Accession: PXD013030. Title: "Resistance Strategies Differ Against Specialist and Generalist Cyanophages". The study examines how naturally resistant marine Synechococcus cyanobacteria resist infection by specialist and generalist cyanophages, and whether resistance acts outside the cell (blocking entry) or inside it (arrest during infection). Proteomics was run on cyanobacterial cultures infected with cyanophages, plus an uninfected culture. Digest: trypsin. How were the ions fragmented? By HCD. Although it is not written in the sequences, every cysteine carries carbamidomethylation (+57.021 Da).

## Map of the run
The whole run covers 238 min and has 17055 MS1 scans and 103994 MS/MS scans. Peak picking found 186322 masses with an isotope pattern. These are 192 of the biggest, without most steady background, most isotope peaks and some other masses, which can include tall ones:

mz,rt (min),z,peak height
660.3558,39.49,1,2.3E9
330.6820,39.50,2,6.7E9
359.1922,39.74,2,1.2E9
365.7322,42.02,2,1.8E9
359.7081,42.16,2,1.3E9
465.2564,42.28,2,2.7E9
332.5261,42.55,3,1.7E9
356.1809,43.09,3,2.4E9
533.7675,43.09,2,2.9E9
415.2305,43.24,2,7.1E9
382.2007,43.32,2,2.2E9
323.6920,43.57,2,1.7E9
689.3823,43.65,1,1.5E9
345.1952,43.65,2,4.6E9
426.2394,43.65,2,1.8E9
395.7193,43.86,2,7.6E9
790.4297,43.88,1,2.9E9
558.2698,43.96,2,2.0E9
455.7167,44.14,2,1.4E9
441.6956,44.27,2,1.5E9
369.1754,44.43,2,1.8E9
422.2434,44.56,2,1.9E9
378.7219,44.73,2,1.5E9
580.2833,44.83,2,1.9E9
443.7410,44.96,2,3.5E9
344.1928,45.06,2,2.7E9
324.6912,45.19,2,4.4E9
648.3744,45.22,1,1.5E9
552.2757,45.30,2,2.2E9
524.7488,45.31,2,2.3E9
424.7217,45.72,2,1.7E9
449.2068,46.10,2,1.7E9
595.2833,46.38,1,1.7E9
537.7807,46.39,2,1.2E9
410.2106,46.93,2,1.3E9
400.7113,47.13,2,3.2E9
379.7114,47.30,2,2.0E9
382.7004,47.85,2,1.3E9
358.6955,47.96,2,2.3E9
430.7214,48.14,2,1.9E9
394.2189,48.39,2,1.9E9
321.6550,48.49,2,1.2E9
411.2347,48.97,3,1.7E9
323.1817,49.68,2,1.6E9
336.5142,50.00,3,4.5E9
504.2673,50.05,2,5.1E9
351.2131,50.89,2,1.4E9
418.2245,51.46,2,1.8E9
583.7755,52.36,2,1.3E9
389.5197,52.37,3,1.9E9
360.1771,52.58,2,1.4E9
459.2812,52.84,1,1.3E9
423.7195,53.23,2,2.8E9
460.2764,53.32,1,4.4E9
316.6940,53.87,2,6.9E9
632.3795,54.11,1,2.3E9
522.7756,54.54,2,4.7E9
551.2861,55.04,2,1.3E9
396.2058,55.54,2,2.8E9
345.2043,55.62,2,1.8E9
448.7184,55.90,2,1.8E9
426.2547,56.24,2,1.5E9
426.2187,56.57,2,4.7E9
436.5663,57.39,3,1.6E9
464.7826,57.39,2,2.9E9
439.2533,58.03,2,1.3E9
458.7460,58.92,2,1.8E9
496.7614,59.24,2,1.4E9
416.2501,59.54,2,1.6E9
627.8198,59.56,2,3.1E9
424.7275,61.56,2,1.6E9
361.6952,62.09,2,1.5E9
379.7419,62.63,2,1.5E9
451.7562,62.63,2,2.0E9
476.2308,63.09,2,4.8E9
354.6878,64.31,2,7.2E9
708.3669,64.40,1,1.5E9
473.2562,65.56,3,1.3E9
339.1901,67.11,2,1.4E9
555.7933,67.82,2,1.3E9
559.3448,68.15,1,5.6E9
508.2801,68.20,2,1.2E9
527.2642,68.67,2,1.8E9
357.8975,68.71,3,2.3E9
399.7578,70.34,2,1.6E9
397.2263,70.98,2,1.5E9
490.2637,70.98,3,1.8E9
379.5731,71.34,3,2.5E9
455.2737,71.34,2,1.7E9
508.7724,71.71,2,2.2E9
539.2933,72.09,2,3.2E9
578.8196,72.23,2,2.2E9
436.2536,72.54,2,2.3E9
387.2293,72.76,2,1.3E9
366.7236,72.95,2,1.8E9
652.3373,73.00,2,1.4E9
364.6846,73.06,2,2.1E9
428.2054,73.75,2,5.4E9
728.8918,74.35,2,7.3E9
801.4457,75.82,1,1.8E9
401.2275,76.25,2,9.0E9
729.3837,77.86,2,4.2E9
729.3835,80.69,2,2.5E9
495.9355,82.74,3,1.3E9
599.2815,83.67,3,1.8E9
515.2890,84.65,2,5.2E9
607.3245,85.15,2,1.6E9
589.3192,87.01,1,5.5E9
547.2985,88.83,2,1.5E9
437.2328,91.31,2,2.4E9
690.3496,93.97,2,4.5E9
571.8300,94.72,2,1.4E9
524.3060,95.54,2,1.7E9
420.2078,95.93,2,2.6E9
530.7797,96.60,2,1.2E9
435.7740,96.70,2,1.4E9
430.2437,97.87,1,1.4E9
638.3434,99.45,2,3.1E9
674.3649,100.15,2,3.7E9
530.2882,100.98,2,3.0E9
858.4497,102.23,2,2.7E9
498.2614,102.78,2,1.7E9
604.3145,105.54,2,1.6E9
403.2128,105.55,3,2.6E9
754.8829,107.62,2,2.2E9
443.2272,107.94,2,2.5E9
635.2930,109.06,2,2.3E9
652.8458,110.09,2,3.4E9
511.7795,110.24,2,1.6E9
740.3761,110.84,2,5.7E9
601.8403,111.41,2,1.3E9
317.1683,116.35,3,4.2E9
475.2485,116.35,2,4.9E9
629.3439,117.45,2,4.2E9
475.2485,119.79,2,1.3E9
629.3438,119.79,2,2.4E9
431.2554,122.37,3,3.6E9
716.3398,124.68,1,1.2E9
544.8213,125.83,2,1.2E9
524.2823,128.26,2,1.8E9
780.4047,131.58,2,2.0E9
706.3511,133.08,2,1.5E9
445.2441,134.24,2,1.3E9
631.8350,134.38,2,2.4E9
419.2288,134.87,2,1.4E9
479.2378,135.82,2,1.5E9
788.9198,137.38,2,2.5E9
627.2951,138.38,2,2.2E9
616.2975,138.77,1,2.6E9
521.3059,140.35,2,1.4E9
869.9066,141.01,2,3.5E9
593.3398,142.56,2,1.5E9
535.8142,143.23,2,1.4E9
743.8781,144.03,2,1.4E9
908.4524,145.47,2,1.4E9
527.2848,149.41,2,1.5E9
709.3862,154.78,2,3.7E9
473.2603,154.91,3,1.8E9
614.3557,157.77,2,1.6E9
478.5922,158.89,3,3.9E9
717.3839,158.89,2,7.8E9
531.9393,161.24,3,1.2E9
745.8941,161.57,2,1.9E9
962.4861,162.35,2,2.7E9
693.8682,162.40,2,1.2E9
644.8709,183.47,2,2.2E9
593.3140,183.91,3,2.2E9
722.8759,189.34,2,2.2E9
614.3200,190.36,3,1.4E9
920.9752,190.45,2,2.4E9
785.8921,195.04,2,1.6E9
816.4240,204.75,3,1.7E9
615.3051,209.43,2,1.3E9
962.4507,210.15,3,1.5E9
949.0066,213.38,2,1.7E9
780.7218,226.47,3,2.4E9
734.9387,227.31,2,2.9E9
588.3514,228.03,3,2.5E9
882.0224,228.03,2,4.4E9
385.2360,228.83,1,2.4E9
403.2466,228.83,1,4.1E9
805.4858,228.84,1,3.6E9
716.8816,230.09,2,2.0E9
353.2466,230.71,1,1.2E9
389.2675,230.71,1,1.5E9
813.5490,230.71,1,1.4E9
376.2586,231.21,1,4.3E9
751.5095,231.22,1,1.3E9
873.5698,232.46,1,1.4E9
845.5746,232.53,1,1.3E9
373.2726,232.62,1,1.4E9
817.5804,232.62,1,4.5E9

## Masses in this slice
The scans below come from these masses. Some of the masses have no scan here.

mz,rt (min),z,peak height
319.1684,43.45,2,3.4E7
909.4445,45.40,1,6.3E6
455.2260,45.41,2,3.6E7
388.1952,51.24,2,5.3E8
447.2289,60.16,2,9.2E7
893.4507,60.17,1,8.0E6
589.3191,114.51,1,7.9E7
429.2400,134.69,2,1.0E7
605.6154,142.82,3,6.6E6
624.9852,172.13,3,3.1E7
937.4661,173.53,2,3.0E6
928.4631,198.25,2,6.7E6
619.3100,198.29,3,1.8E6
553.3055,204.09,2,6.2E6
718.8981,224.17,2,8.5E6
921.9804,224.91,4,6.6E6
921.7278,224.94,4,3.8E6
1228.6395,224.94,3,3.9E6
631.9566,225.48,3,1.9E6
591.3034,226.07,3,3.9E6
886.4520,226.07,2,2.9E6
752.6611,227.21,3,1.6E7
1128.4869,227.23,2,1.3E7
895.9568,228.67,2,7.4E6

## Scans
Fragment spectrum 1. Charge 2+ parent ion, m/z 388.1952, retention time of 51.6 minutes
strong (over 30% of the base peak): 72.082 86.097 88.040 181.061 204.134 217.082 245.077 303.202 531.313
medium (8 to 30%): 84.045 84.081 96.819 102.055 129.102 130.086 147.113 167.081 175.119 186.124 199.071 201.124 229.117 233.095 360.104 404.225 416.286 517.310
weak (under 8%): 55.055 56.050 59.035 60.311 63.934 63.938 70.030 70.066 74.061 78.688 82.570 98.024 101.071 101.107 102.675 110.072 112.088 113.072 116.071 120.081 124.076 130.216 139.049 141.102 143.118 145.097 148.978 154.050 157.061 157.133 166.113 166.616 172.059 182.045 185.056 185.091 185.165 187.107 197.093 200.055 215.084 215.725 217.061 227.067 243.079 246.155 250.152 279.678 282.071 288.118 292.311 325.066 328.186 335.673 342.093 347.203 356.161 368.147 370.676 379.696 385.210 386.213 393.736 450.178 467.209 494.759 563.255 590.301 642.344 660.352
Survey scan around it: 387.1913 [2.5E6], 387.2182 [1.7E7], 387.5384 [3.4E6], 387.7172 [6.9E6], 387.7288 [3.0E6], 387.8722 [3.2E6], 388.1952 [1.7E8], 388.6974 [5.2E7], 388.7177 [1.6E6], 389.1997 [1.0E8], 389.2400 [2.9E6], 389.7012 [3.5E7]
Leading candidate: no reliable match

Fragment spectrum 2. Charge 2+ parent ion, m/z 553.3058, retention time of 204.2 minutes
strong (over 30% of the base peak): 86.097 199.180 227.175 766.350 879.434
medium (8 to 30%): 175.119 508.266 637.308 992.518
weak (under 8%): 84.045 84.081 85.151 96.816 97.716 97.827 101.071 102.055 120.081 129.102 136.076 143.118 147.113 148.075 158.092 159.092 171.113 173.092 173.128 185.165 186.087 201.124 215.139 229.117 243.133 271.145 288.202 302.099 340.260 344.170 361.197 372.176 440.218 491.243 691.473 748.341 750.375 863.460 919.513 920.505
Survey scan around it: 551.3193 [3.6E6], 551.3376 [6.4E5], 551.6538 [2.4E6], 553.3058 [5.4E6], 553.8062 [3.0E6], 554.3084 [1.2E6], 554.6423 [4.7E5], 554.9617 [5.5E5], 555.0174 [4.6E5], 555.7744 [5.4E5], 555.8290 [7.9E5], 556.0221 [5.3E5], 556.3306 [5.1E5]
Leading candidate: LLIEEFWR
Estimated confidence: 0.99
Matched peaks: {"86.097": "L/I immonium", "879.434": "y6", "199.180": "a2", "766.350": "y5", "227.175": "b2", "637.308": "y4", "992.518": "y7", "508.266": "y3", "175.119": "y1", "120.081": "F immonium", "243.133": "internal IE", "215.139": "internal IE-CO", "158.092": "y1-NH3", "748.341": "y5-H2O", "361.197": "y2", "440.218": "y6++", "102.055": "E immonium", "340.260": "b3", "372.176": "internal IEE", "344.170": "y2-NH3", "84.045": "E-H2O immonium", "159.092": "W immonium", "491.243": "y3-NH3"}

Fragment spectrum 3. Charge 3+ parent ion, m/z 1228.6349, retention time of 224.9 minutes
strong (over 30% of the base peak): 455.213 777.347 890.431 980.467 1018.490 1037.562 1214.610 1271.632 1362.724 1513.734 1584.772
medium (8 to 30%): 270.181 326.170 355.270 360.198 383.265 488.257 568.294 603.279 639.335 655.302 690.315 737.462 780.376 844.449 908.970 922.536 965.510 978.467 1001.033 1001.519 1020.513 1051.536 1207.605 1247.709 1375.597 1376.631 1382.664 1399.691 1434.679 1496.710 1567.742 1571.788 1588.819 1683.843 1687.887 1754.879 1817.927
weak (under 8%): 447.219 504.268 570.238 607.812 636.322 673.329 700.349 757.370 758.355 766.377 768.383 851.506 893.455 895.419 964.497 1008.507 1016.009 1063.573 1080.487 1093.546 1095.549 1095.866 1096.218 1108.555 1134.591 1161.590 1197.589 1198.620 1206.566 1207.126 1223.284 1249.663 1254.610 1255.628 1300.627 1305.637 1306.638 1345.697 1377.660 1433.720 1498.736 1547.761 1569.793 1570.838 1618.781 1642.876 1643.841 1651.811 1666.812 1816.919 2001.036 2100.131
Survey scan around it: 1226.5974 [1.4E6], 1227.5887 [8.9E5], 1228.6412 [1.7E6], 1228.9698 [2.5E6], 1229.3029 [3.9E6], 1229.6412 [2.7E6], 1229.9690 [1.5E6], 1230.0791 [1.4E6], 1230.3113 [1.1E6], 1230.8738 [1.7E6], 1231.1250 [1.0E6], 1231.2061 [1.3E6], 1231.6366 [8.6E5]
Leading candidate: LGVLPGSLNADPLDPEVELAVANQGPVQLSSDQGQR
Estimated confidence: 0.99
Matched peaks: {"1271.632": "y12", "1362.724": "b14", "777.347": "y7", "1214.610": "y11", "1584.772": "y15", "1513.734": "y14", "1037.562": "b11", "890.431": "y8", "455.213": "internal LDPE", "1018.490": "y9", "690.315": "y6", "270.181": "b3", "488.257": "y4", "383.265": "b4", "1399.691": "y13", "360.198": "y3", "1683.843": "y16", "1247.709": "b13", "326.170": "internal DPL", "1567.742": "y15-NH3", "922.536": "b10", "1382.664": "y13-NH3", "355.270": "a4", "737.462": "b8", "1496.710": "y14-NH3", "639.335": "internal PEVELA", "1687.887": "b17", "568.294": "internal PEVEL", "603.279": "y5", "1817.927": "b18 isotope", "1754.879": "y17", "1588.819": "b16", "1571.788": "b16-NH3", "757.370": "y14++", "1816.919": "b18", "1254.610": "y12-NH3", "2001.036": "b20", "1666.812": "y16-NH3", "636.322": "y12++", "1345.697": "b14-NH3", "2100.131": "b21", "1161.590": "y22++", "700.349": "y13++", "1197.589": "y11-NH3", "607.812": "y11++"}

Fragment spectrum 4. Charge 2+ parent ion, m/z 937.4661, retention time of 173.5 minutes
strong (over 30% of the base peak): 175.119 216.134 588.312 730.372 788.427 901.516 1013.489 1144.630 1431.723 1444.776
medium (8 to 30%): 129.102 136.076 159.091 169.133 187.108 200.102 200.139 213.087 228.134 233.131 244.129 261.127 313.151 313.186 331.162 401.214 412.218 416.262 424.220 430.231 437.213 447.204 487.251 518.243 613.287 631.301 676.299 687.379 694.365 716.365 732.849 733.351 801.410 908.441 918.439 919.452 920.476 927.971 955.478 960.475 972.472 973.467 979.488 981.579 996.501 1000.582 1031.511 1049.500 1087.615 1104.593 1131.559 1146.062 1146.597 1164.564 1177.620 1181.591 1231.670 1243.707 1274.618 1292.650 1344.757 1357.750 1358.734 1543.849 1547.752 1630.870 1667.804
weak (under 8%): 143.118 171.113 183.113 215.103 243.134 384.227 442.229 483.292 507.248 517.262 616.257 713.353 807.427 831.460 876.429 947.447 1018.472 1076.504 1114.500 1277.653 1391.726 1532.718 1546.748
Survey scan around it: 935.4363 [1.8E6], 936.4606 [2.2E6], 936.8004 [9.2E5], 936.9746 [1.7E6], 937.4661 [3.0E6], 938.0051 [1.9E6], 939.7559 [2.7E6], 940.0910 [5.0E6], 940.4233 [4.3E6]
Leading candidate: QVVDPGIGQAGSLVDFDR picked at isotope +1
Estimated confidence: 0.65
Matched peaks: {"175.119": "y1", "1431.723": "y14", "716.365": "y14++", "1164.564": "y11", "200.139": "a2", "228.134": "b2", "424.220": "b4-H2O", "927.971": "precursor-H2O++", "437.213": "y3", "979.488": "y9", "908.441": "y8", "1547.752": "y15 isotope", "1546.748": "y15", "442.229": "b4", "1277.653": "y12"}

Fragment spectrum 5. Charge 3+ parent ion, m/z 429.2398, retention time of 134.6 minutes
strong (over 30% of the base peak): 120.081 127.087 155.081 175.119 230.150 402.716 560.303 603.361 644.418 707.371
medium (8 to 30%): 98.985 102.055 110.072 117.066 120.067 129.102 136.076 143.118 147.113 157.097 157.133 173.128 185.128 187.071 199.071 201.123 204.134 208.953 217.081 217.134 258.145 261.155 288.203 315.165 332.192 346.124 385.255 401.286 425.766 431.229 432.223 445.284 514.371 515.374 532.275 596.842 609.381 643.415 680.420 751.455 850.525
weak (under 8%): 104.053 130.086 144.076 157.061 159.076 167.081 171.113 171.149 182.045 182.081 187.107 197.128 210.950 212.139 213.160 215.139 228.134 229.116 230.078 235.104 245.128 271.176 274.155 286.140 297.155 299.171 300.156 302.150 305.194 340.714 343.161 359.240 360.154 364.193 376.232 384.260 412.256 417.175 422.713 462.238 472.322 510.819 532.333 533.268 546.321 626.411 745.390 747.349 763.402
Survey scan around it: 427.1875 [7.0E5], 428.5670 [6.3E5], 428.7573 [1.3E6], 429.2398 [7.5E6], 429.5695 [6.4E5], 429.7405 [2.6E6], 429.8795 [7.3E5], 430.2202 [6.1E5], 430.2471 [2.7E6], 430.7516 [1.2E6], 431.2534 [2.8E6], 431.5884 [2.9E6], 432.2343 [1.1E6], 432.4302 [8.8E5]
Leading candidate: none found

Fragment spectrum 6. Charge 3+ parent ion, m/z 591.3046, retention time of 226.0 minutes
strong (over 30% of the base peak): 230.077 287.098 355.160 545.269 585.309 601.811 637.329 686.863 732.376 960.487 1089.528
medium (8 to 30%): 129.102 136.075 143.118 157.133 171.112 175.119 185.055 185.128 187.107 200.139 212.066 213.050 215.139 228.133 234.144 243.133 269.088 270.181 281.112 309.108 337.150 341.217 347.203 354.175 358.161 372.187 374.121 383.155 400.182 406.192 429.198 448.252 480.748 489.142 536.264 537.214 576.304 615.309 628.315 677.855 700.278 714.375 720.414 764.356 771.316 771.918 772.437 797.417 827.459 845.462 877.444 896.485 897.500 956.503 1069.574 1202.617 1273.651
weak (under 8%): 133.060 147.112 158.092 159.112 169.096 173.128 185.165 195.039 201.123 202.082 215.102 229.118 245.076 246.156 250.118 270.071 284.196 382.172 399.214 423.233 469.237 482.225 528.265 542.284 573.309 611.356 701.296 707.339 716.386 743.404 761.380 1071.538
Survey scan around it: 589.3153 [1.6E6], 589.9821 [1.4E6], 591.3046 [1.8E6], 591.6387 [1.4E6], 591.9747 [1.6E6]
Leading candidate: DNGLVAIEDLFHTTAR
Estimated confidence: 0.99
Matched peaks: {"637.329": "y11++", "287.098": "b3", "686.863": "y12++", "601.811": "y10++", "1089.528": "y9", "585.309": "y5", "732.376": "y6", "230.077": "b2", "545.269": "y9++", "960.487": "y8", "157.133": "internal AI-CO", "448.252": "y4", "400.182": "b4", "185.128": "internal AI", "171.112": "internal GL", "845.462": "y7", "269.088": "b3-H2O", "175.119": "y1", "383.155": "b4-NH3", "372.187": "a4", "1202.617": "y10", "143.118": "internal GL-CO", "480.748": "y8++", "771.918": "y14++", "358.161": "internal IED", "429.198": "internal AIED", "536.264": "y9-H2O++", "213.050": "b2-NH3", "243.133": "internal IE", "341.217": "internal GLVA", "270.181": "internal GLV", "212.066": "b2-H2O", "215.139": "internal IE-CO", "347.203": "y3", "1273.651": "y11", "677.855": "y12-H2O++", "284.196": "internal LVA", "202.082": "a2", "201.123": "internal DL-CO", "382.172": "b4-H2O", "423.233": "y7++", "245.076": "internal ED", "482.225": "b5-NH3", "158.092": "y1-NH3", "246.156": "y2", "743.404": "y13++", "229.118": "internal DL", "270.071": "b3-NH3"}

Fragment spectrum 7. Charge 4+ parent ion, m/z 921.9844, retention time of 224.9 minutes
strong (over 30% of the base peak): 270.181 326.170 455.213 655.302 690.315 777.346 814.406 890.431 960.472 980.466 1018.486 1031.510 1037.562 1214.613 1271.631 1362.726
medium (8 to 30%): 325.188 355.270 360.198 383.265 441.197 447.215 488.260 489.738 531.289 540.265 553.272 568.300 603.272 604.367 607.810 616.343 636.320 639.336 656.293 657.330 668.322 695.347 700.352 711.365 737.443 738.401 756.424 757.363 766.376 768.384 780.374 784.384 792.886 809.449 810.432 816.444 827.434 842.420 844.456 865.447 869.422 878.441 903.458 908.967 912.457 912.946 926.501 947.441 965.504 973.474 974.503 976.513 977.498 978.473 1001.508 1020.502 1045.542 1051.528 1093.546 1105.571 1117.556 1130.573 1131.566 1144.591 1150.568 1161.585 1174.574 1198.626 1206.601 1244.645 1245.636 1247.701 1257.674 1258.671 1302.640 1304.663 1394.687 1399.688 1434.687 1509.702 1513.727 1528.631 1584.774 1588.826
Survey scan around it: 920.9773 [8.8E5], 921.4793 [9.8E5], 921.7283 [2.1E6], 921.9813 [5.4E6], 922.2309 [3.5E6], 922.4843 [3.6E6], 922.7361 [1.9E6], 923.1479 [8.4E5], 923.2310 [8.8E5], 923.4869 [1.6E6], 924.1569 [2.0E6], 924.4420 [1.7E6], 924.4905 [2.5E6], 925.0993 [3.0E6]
Leading candidate: LGVLPGSLNADPLDPEVELAVANQGPVQLSSDQGQR picked at isotope +1
Estimated confidence: 0.90
Matched peaks: {"777.346": "y7", "1362.726": "b14", "1018.486": "y9", "890.431": "y8", "1037.562": "b11", "1271.631": "y12", "326.170": "internal DPL", "690.315": "y6", "455.213": "internal LDPE", "270.181": "b3", "1214.613": "y11", "383.265": "b4", "488.260": "y4", "1247.701": "b13", "639.336": "internal PEVELA", "636.320": "y12++", "568.300": "internal PEVEL", "355.270": "a4", "607.810": "y11++", "360.198": "y3", "1513.727": "y14", "792.886": "y15++", "1584.774": "y15", "757.363": "y14++", "842.420": "y16++", "441.197": "internal DPLD", "700.352": "y13++", "325.188": "internal PVQ", "1161.585": "y22++", "1399.688": "y13", "1588.826": "b16", "1117.556": "y10", "784.384": "y15-NH3++", "869.422": "y17-NH3++"}

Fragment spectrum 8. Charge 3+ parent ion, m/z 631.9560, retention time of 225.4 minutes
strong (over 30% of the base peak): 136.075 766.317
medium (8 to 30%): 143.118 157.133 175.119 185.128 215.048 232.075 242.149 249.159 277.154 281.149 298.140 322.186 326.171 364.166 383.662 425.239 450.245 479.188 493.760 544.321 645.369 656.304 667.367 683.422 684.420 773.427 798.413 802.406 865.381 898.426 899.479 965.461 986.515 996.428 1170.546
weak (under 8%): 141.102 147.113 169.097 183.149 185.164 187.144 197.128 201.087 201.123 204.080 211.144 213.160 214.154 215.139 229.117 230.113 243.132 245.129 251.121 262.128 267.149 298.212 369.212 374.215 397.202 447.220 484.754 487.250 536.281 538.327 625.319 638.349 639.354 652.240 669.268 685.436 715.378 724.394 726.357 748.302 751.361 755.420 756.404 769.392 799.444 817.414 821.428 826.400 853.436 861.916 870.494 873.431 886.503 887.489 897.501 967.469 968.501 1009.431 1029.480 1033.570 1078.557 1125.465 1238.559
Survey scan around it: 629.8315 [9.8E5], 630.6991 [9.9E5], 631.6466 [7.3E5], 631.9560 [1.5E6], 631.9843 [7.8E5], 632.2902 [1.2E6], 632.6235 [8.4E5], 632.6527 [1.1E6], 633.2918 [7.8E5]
Leading candidate: no confident match
A peptide near this m/z would explain some peaks: MFDPFLEELQTGIQAR (3+, m/z 632.32): y1 175.119, y3 374.215, y5 544.321, y6 645.369, y7 773.427, b8 1009.431

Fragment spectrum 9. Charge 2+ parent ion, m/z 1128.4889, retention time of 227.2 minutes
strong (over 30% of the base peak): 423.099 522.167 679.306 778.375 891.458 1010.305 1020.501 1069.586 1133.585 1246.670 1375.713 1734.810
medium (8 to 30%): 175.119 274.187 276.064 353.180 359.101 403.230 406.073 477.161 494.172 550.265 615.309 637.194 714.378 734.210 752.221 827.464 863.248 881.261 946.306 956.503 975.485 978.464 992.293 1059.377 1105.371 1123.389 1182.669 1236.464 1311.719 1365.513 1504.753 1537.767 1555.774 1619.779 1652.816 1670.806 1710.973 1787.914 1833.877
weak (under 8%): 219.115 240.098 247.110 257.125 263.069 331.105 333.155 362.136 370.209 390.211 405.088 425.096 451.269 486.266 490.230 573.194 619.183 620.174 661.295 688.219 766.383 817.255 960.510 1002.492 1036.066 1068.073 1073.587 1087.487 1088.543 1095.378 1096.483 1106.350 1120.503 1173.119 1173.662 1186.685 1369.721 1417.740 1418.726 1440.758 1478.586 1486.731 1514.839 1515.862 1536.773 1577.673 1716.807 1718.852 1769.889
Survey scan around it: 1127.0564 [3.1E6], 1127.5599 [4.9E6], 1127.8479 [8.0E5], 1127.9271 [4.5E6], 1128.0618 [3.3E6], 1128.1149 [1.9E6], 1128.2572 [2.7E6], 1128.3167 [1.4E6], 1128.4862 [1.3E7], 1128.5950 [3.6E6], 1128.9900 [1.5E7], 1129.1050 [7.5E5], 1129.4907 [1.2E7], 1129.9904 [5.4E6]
Leading candidate: CDM(ox)VDDEEIIELVEM(ox)EVR
Estimated confidence: 0.99
Matched peaks: {"1133.585": "y9", "423.099": "b3", "1020.501": "y8", "679.306": "y5", "778.375": "y6", "1734.810": "y14", "891.458": "y7", "1246.670": "y10", "1010.305": "b8", "1375.713": "y11", "522.167": "b4", "1069.586": "y9-CH4SO", "1123.389": "b9", "494.172": "a4", "956.503": "y8-CH4SO", "637.194": "b5", "1619.779": "y13", "1504.753": "y12", "550.265": "y4", "276.064": "b2", "615.309": "y5-CH4SO", "175.119": "y1", "1833.877": "y15", "752.221": "b6", "1670.806": "y14-CH4SO", "714.378": "y6-CH4SO", "992.293": "b8-H2O", "827.464": "y7-CH4SO", "274.187": "y2", "1182.669": "y10-CH4SO", "1365.513": "b11", "881.261": "b7", "403.230": "y3", "1236.464": "b10", "359.101": "b3-CH4SO", "863.248": "b7-H2O", "734.210": "b6-H2O", "1105.371": "b9-H2O", "477.161": "internal DM(ox)VD", "1311.719": "y11-CH4SO", "946.306": "b8-CH4SO", "1555.774": "y13-CH4SO", "1096.483": "precursor-CH4SO++", "1440.758": "y12-CH4SO", "362.136": "internal DM(ox)V", "619.183": "b5-H2O", "1002.492": "y8-H2O", "1478.586": "b12", "486.266": "y4-CH4SO", "661.295": "y5-H2O", "219.115": "internal M(ox)V-CO", "405.088": "b3-H2O", "1486.731": "y12-H2O", "573.194": "b5-CH4SO", "688.219": "b6-CH4SO", "1716.807": "y14-H2O", "263.069": "internal DM(ox)", "247.110": "internal M(ox)V", "1577.673": "b13"}

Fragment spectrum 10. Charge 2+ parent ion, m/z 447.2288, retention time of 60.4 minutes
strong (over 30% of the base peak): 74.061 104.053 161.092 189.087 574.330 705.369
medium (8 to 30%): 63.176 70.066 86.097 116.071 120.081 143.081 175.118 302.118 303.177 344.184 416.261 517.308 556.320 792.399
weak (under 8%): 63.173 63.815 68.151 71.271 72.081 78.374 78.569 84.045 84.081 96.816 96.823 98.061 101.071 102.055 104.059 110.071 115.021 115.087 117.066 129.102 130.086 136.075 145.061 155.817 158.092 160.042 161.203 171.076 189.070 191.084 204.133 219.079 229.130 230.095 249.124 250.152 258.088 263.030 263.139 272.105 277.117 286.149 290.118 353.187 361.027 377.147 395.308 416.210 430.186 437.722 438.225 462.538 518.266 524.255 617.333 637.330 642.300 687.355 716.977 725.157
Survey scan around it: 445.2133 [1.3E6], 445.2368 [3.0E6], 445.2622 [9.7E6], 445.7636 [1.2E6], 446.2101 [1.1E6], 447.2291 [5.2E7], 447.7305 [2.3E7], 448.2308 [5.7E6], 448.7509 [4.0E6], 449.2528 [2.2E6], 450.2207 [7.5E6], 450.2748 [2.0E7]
Leading candidate: TSMGTLGAR
Estimated confidence: 0.99
Matched peaks: {"574.330": "y6", "104.053": "M immonium", "161.092": "a2", "705.369": "y7", "189.087": "b2", "74.061": "a1", "303.177": "y3", "416.261": "y4", "517.308": "y5", "175.118": "y1", "86.097": "L/I immonium", "302.118": "b3-H2O", "344.184": "y7-H2O++", "792.399": "y8", "556.320": "y6-H2O", "171.076": "b2-H2O", "191.084": "internal SM-CO", "219.079": "internal SM", "353.187": "y7++", "158.092": "y1-NH3", "687.355": "y7-H2O", "438.225": "precursor-H2O++", "189.070": "internal MG", "250.152": "y5-H2O++", "272.105": "internal MGT-H2O", "290.118": "internal MGT", "286.149": "y3-NH3", "229.130": "y2-NH3", "377.147": "b4"}

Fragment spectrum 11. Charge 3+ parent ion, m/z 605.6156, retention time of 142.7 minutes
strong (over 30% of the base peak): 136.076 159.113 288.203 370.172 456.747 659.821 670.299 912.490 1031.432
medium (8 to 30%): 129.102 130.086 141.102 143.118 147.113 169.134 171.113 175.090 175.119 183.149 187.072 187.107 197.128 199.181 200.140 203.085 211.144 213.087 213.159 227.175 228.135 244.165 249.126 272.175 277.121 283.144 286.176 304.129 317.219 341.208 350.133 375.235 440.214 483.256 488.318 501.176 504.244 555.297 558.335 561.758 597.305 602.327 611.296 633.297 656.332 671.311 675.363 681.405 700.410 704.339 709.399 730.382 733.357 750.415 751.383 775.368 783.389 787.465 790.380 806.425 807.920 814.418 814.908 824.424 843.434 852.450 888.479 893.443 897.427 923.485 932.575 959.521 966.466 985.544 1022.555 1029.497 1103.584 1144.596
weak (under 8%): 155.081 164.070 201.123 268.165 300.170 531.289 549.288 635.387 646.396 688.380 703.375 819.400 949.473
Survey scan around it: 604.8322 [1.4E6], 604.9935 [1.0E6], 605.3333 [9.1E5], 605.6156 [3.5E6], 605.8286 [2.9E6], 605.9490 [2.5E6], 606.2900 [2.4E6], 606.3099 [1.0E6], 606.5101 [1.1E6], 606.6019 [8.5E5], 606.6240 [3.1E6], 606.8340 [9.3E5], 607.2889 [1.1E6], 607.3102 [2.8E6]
Leading candidate: EGYFPVAPNDTAQDIR + a sodium ion in place of a proton (+21.982 Da) (site open)
Estimated confidence: 0.90
Matched peaks: {"659.821": "y12++", "288.203": "y2", "136.076": "Y immonium", "175.119": "y1", "733.357": "y13++", "561.758": "y10++", "350.133": "b3", "187.072": "b2", "611.296": "y11++", "602.327": "y5", "703.375": "y6", "268.165": "internal PVA", "531.289": "y4"}

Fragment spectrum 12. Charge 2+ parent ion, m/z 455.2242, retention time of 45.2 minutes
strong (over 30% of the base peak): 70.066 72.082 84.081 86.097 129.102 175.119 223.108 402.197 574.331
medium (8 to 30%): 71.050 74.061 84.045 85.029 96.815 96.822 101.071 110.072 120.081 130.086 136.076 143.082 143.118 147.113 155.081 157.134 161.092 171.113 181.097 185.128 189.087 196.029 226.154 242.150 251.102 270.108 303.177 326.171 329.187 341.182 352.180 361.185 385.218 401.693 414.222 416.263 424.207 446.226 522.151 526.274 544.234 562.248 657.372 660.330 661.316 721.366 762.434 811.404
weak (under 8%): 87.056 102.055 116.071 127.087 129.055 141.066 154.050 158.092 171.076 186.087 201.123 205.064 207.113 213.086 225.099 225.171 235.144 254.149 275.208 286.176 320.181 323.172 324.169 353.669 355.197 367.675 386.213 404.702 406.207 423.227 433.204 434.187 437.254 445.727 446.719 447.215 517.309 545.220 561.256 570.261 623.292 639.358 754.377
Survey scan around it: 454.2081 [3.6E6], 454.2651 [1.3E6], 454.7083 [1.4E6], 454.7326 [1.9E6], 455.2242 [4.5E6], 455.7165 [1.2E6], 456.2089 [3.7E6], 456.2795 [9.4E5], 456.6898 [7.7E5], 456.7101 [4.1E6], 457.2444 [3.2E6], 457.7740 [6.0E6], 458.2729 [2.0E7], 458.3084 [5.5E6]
Compared with scan 10, the neutral mass is about 15.99 Da heavier. Recurring here: that scan's b2, y1, y3, y4, y5 and y6. Shifted by that mass, divided by the ion's charge: scan 10's y7 to 721.366, y7++ to 361.185.
Leading candidate: TSM(ox)GTLGAR
Estimated confidence: 0.99
Matched peaks: {"574.331": "y6", "86.097": "L/I immonium", "175.119": "y1", "74.061": "a1", "161.092": "a2", "189.087": "b2", "329.187": "y7-CH4SO++", "303.177": "y3", "361.185": "y7++", "721.366": "y7", "416.263": "y4", "657.372": "y7-CH4SO", "446.226": "precursor-H2O++", "352.180": "y7-H2O++", "242.150": "internal LGA", "423.227": "precursor-CH4SO++", "171.076": "b2-H2O", "517.309": "y5", "158.092": "y1-NH3", "404.702": "y8++"}

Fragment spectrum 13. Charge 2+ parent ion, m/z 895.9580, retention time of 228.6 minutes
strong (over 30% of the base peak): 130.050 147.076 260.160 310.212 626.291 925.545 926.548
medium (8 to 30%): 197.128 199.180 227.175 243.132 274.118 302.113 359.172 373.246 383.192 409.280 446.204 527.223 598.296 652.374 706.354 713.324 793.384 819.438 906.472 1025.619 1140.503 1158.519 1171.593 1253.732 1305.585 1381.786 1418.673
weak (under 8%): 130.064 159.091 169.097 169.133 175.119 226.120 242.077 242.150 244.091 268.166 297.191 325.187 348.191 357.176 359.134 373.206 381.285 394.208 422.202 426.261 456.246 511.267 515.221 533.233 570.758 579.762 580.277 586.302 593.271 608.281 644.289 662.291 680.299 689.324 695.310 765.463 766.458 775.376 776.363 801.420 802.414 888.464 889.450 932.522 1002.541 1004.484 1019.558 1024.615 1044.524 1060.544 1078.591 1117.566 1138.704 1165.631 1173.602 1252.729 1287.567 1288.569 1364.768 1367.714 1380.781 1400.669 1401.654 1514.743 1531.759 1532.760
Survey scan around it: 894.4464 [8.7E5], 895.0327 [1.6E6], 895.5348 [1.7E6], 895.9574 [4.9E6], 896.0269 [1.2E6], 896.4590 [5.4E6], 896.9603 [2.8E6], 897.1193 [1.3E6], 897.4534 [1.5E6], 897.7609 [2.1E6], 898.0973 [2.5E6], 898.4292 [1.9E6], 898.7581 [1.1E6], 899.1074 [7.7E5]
Leading candidate: DWGPAVSPFNSFLLLQ
Estimated confidence: 0.99
Matched peaks: {"147.076": "y1", "260.160": "y2", "130.050": "y1-NH3", "626.291": "b6", "1305.585": "b12", "1418.673": "b13", "713.324": "b7", "1158.519": "b11", "527.223": "b5", "706.354": "internal PFNSFL", "598.296": "a6", "446.204": "internal SPFN", "1140.503": "b11-H2O", "302.113": "b2", "227.175": "internal LL", "199.180": "internal LL-CO", "359.172": "internal PFN", "243.132": "y2-NH3", "373.246": "y3", "274.118": "a2", "1401.654": "b13-NH3", "1532.760": "b14 isotope", "1531.759": "b14", "1288.569": "b12-NH3", "1287.567": "b12-H2O", "1514.743": "b14-NH3", "695.310": "b7-H2O", "608.281": "b6-H2O", "593.271": "internal PFNSF", "325.187": "internal GPAV", "1165.631": "y10", "159.091": "W immonium", "226.120": "internal GPA", "359.134": "b3", "1400.669": "b13-H2O", "268.166": "internal PAV", "169.097": "internal PA", "242.150": "y2-H2O", "1078.591": "y9", "348.191": "internal SFL"}

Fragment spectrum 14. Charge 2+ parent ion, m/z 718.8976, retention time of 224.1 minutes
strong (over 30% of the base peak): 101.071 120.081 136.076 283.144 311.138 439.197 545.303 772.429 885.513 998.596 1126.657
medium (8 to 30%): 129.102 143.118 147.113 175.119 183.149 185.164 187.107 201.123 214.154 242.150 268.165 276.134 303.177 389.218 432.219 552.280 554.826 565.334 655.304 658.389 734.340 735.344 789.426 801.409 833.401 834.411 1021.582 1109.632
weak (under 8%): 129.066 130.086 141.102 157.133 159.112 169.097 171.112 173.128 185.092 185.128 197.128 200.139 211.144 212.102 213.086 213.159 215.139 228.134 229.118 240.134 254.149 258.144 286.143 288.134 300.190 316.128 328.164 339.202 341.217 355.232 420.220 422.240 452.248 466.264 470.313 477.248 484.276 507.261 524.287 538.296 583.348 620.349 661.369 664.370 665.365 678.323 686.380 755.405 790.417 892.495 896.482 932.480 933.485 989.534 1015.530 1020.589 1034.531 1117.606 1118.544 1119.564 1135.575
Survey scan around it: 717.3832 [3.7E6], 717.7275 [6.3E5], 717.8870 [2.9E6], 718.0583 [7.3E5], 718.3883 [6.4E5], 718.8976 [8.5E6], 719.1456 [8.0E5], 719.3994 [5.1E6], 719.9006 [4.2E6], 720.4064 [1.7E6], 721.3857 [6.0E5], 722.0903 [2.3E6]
Leading candidate: YFQLINILEQR
Estimated confidence: 0.99
Matched peaks: {"772.429": "y6", "885.513": "y7", "283.144": "a2", "998.596": "y8", "439.197": "b3", "136.076": "Y immonium", "101.071": "Q immonium", "120.081": "F immonium", "545.303": "y4", "1126.657": "y9", "311.138": "b2", "432.219": "y3", "554.826": "y9-H2O++", "303.177": "y2", "175.119": "y1", "552.280": "b4", "276.134": "internal FQ", "658.389": "y5", "242.150": "internal QL", "1109.632": "y9-NH3", "214.154": "internal QL-CO", "389.218": "internal FQL", "228.134": "internal IN", "524.287": "a4", "755.405": "y6-NH3", "892.495": "b7", "665.365": "b5", "341.217": "internal LIN", "355.232": "internal QLI", "484.276": "internal ILEQ", "200.139": "internal IN-CO"}

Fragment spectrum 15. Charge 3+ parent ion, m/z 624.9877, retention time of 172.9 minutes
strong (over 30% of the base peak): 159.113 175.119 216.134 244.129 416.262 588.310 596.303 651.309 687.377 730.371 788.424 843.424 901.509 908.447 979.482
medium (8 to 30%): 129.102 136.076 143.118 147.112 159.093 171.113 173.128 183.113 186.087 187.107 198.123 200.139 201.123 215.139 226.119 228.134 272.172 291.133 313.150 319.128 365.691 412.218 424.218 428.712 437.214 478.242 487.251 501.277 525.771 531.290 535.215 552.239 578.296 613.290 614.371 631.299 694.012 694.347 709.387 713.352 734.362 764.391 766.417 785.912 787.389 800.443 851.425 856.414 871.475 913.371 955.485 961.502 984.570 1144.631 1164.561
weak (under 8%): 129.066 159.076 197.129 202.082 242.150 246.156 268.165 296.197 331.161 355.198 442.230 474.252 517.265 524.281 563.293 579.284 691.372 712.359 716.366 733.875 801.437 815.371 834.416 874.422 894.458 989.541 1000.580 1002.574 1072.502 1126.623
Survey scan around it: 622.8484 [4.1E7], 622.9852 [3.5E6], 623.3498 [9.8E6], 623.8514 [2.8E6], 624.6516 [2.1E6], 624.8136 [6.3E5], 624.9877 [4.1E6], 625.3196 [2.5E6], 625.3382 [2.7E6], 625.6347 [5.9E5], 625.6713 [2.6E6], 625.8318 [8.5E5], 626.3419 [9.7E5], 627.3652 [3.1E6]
Leading candidate: QVVDPGIGQAGSLVDFDR
Estimated confidence: 0.99
Matched peaks: {"908.447": "y8", "651.309": "y5", "175.119": "y1", "596.303": "b6", "979.482": "y9", "552.239": "y4", "709.387": "b7", "851.425": "y7", "437.214": "y3", "764.391": "y6", "200.139": "a2", "228.134": "b2", "535.215": "y4-NH3", "578.296": "b6-H2O", "1164.561": "y11", "424.218": "b4-H2O", "716.366": "y14++", "442.230": "b4", "894.458": "b9", "268.165": "internal PGI", "691.372": "b7-H2O", "524.281": "internal PGIGQA"}

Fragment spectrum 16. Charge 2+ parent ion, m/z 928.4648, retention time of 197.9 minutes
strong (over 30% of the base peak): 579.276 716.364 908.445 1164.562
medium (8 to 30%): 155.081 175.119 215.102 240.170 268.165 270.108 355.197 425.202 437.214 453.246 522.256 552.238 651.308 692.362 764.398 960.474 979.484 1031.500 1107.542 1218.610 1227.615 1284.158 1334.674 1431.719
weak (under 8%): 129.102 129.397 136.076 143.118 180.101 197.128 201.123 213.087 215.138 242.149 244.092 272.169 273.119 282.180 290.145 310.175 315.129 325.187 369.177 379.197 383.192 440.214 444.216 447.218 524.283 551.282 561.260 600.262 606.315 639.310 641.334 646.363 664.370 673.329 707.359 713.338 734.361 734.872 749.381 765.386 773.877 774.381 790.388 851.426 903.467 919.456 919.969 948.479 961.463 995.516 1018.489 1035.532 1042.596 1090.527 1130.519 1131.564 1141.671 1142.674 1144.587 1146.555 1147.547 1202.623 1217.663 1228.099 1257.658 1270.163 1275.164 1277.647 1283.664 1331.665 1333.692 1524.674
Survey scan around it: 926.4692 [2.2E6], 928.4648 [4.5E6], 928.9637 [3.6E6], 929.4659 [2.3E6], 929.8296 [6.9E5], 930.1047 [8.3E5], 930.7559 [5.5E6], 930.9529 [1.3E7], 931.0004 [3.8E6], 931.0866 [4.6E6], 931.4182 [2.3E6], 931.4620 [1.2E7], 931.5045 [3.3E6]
Against scan 15, this peptide measures about 17.03 Da lighter. Shared peaks include scan 15's y4, y5, y6, y7, y8, y9, y11 and y14++. Moved by the same mass: scan 15's b4 to 425.202, b6 to 579.276, b7 to 692.362.
Leading candidate: (pyro)-QVVDPGIGQAGSLVDFDR
Estimated confidence: 0.99
Matched peaks: {"1164.562": "y11", "716.364": "y14++", "579.276": "b6", "908.445": "y8", "979.484": "y9", "552.238": "y4", "175.119": "y1", "437.214": "y3", "1431.719": "y14", "425.202": "b4", "270.108": "internal DPG", "155.081": "internal PG", "651.308": "y5", "522.256": "b5", "268.165": "internal PGI", "1107.542": "y10", "692.362": "b7", "764.398": "y6", "215.102": "internal VD", "1334.674": "y13", "453.246": "internal PGIGQ", "774.381": "y15++ isotope", "1277.647": "y12", "773.877": "y15++", "524.283": "internal PGIGQA", "707.359": "y14-H2O++", "290.145": "y2", "664.370": "a7", "948.479": "b10", "851.426": "y7", "310.175": "b3", "961.463": "y9-H2O", "551.282": "a6", "383.192": "internal DPGI", "325.187": "internal PGIG", "919.456": "precursor-H2O++", "213.087": "internal DP", "369.177": "internal VDPG", "1146.555": "y11-H2O", "201.123": "internal SL", "749.381": "b8", "273.119": "y2-NH3", "282.180": "a3", "561.260": "b6-H2O"}

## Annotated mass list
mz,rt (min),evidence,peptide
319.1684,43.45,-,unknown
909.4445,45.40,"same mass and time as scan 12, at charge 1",TSM(ox)GTLGAR
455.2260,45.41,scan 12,TSM(ox)GTLGAR
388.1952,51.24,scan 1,unknown
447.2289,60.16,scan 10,TSMGTLGAR
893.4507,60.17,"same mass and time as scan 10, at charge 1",TSMGTLGAR
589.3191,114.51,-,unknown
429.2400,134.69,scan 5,unknown
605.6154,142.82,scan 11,"EGYFPVAPNDTAQDIR, carrying a sodium ion in place of a proton (+21.982 Da) at an undetermined site"
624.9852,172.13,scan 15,QVVDPGIGQAGSLVDFDR
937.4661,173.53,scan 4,QVVDPGIGQAGSLVDFDR picked at isotope +1 (uncertain)
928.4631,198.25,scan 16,(pyro)-QVVDPGIGQAGSLVDFDR
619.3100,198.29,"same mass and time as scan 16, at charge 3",(pyro)-QVVDPGIGQAGSLVDFDR
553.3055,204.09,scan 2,LLIEEFWR
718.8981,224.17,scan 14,YFQLINILEQR
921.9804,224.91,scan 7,LGVLPGSLNADPLDPEVELAVANQGPVQLSSDQGQR picked at isotope +1
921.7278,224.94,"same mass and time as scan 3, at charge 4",LGVLPGSLNADPLDPEVELAVANQGPVQLSSDQGQR
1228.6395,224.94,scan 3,LGVLPGSLNADPLDPEVELAVANQGPVQLSSDQGQR
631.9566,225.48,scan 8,unknown
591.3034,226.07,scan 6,DNGLVAIEDLFHTTAR
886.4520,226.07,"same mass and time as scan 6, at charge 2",DNGLVAIEDLFHTTAR
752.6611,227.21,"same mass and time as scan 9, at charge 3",CDM(ox)VDDEEIIELVEM(ox)EVR
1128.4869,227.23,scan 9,CDM(ox)VDDEEIIELVEM(ox)EVR
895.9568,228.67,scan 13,DWGPAVSPFNSFLLLQ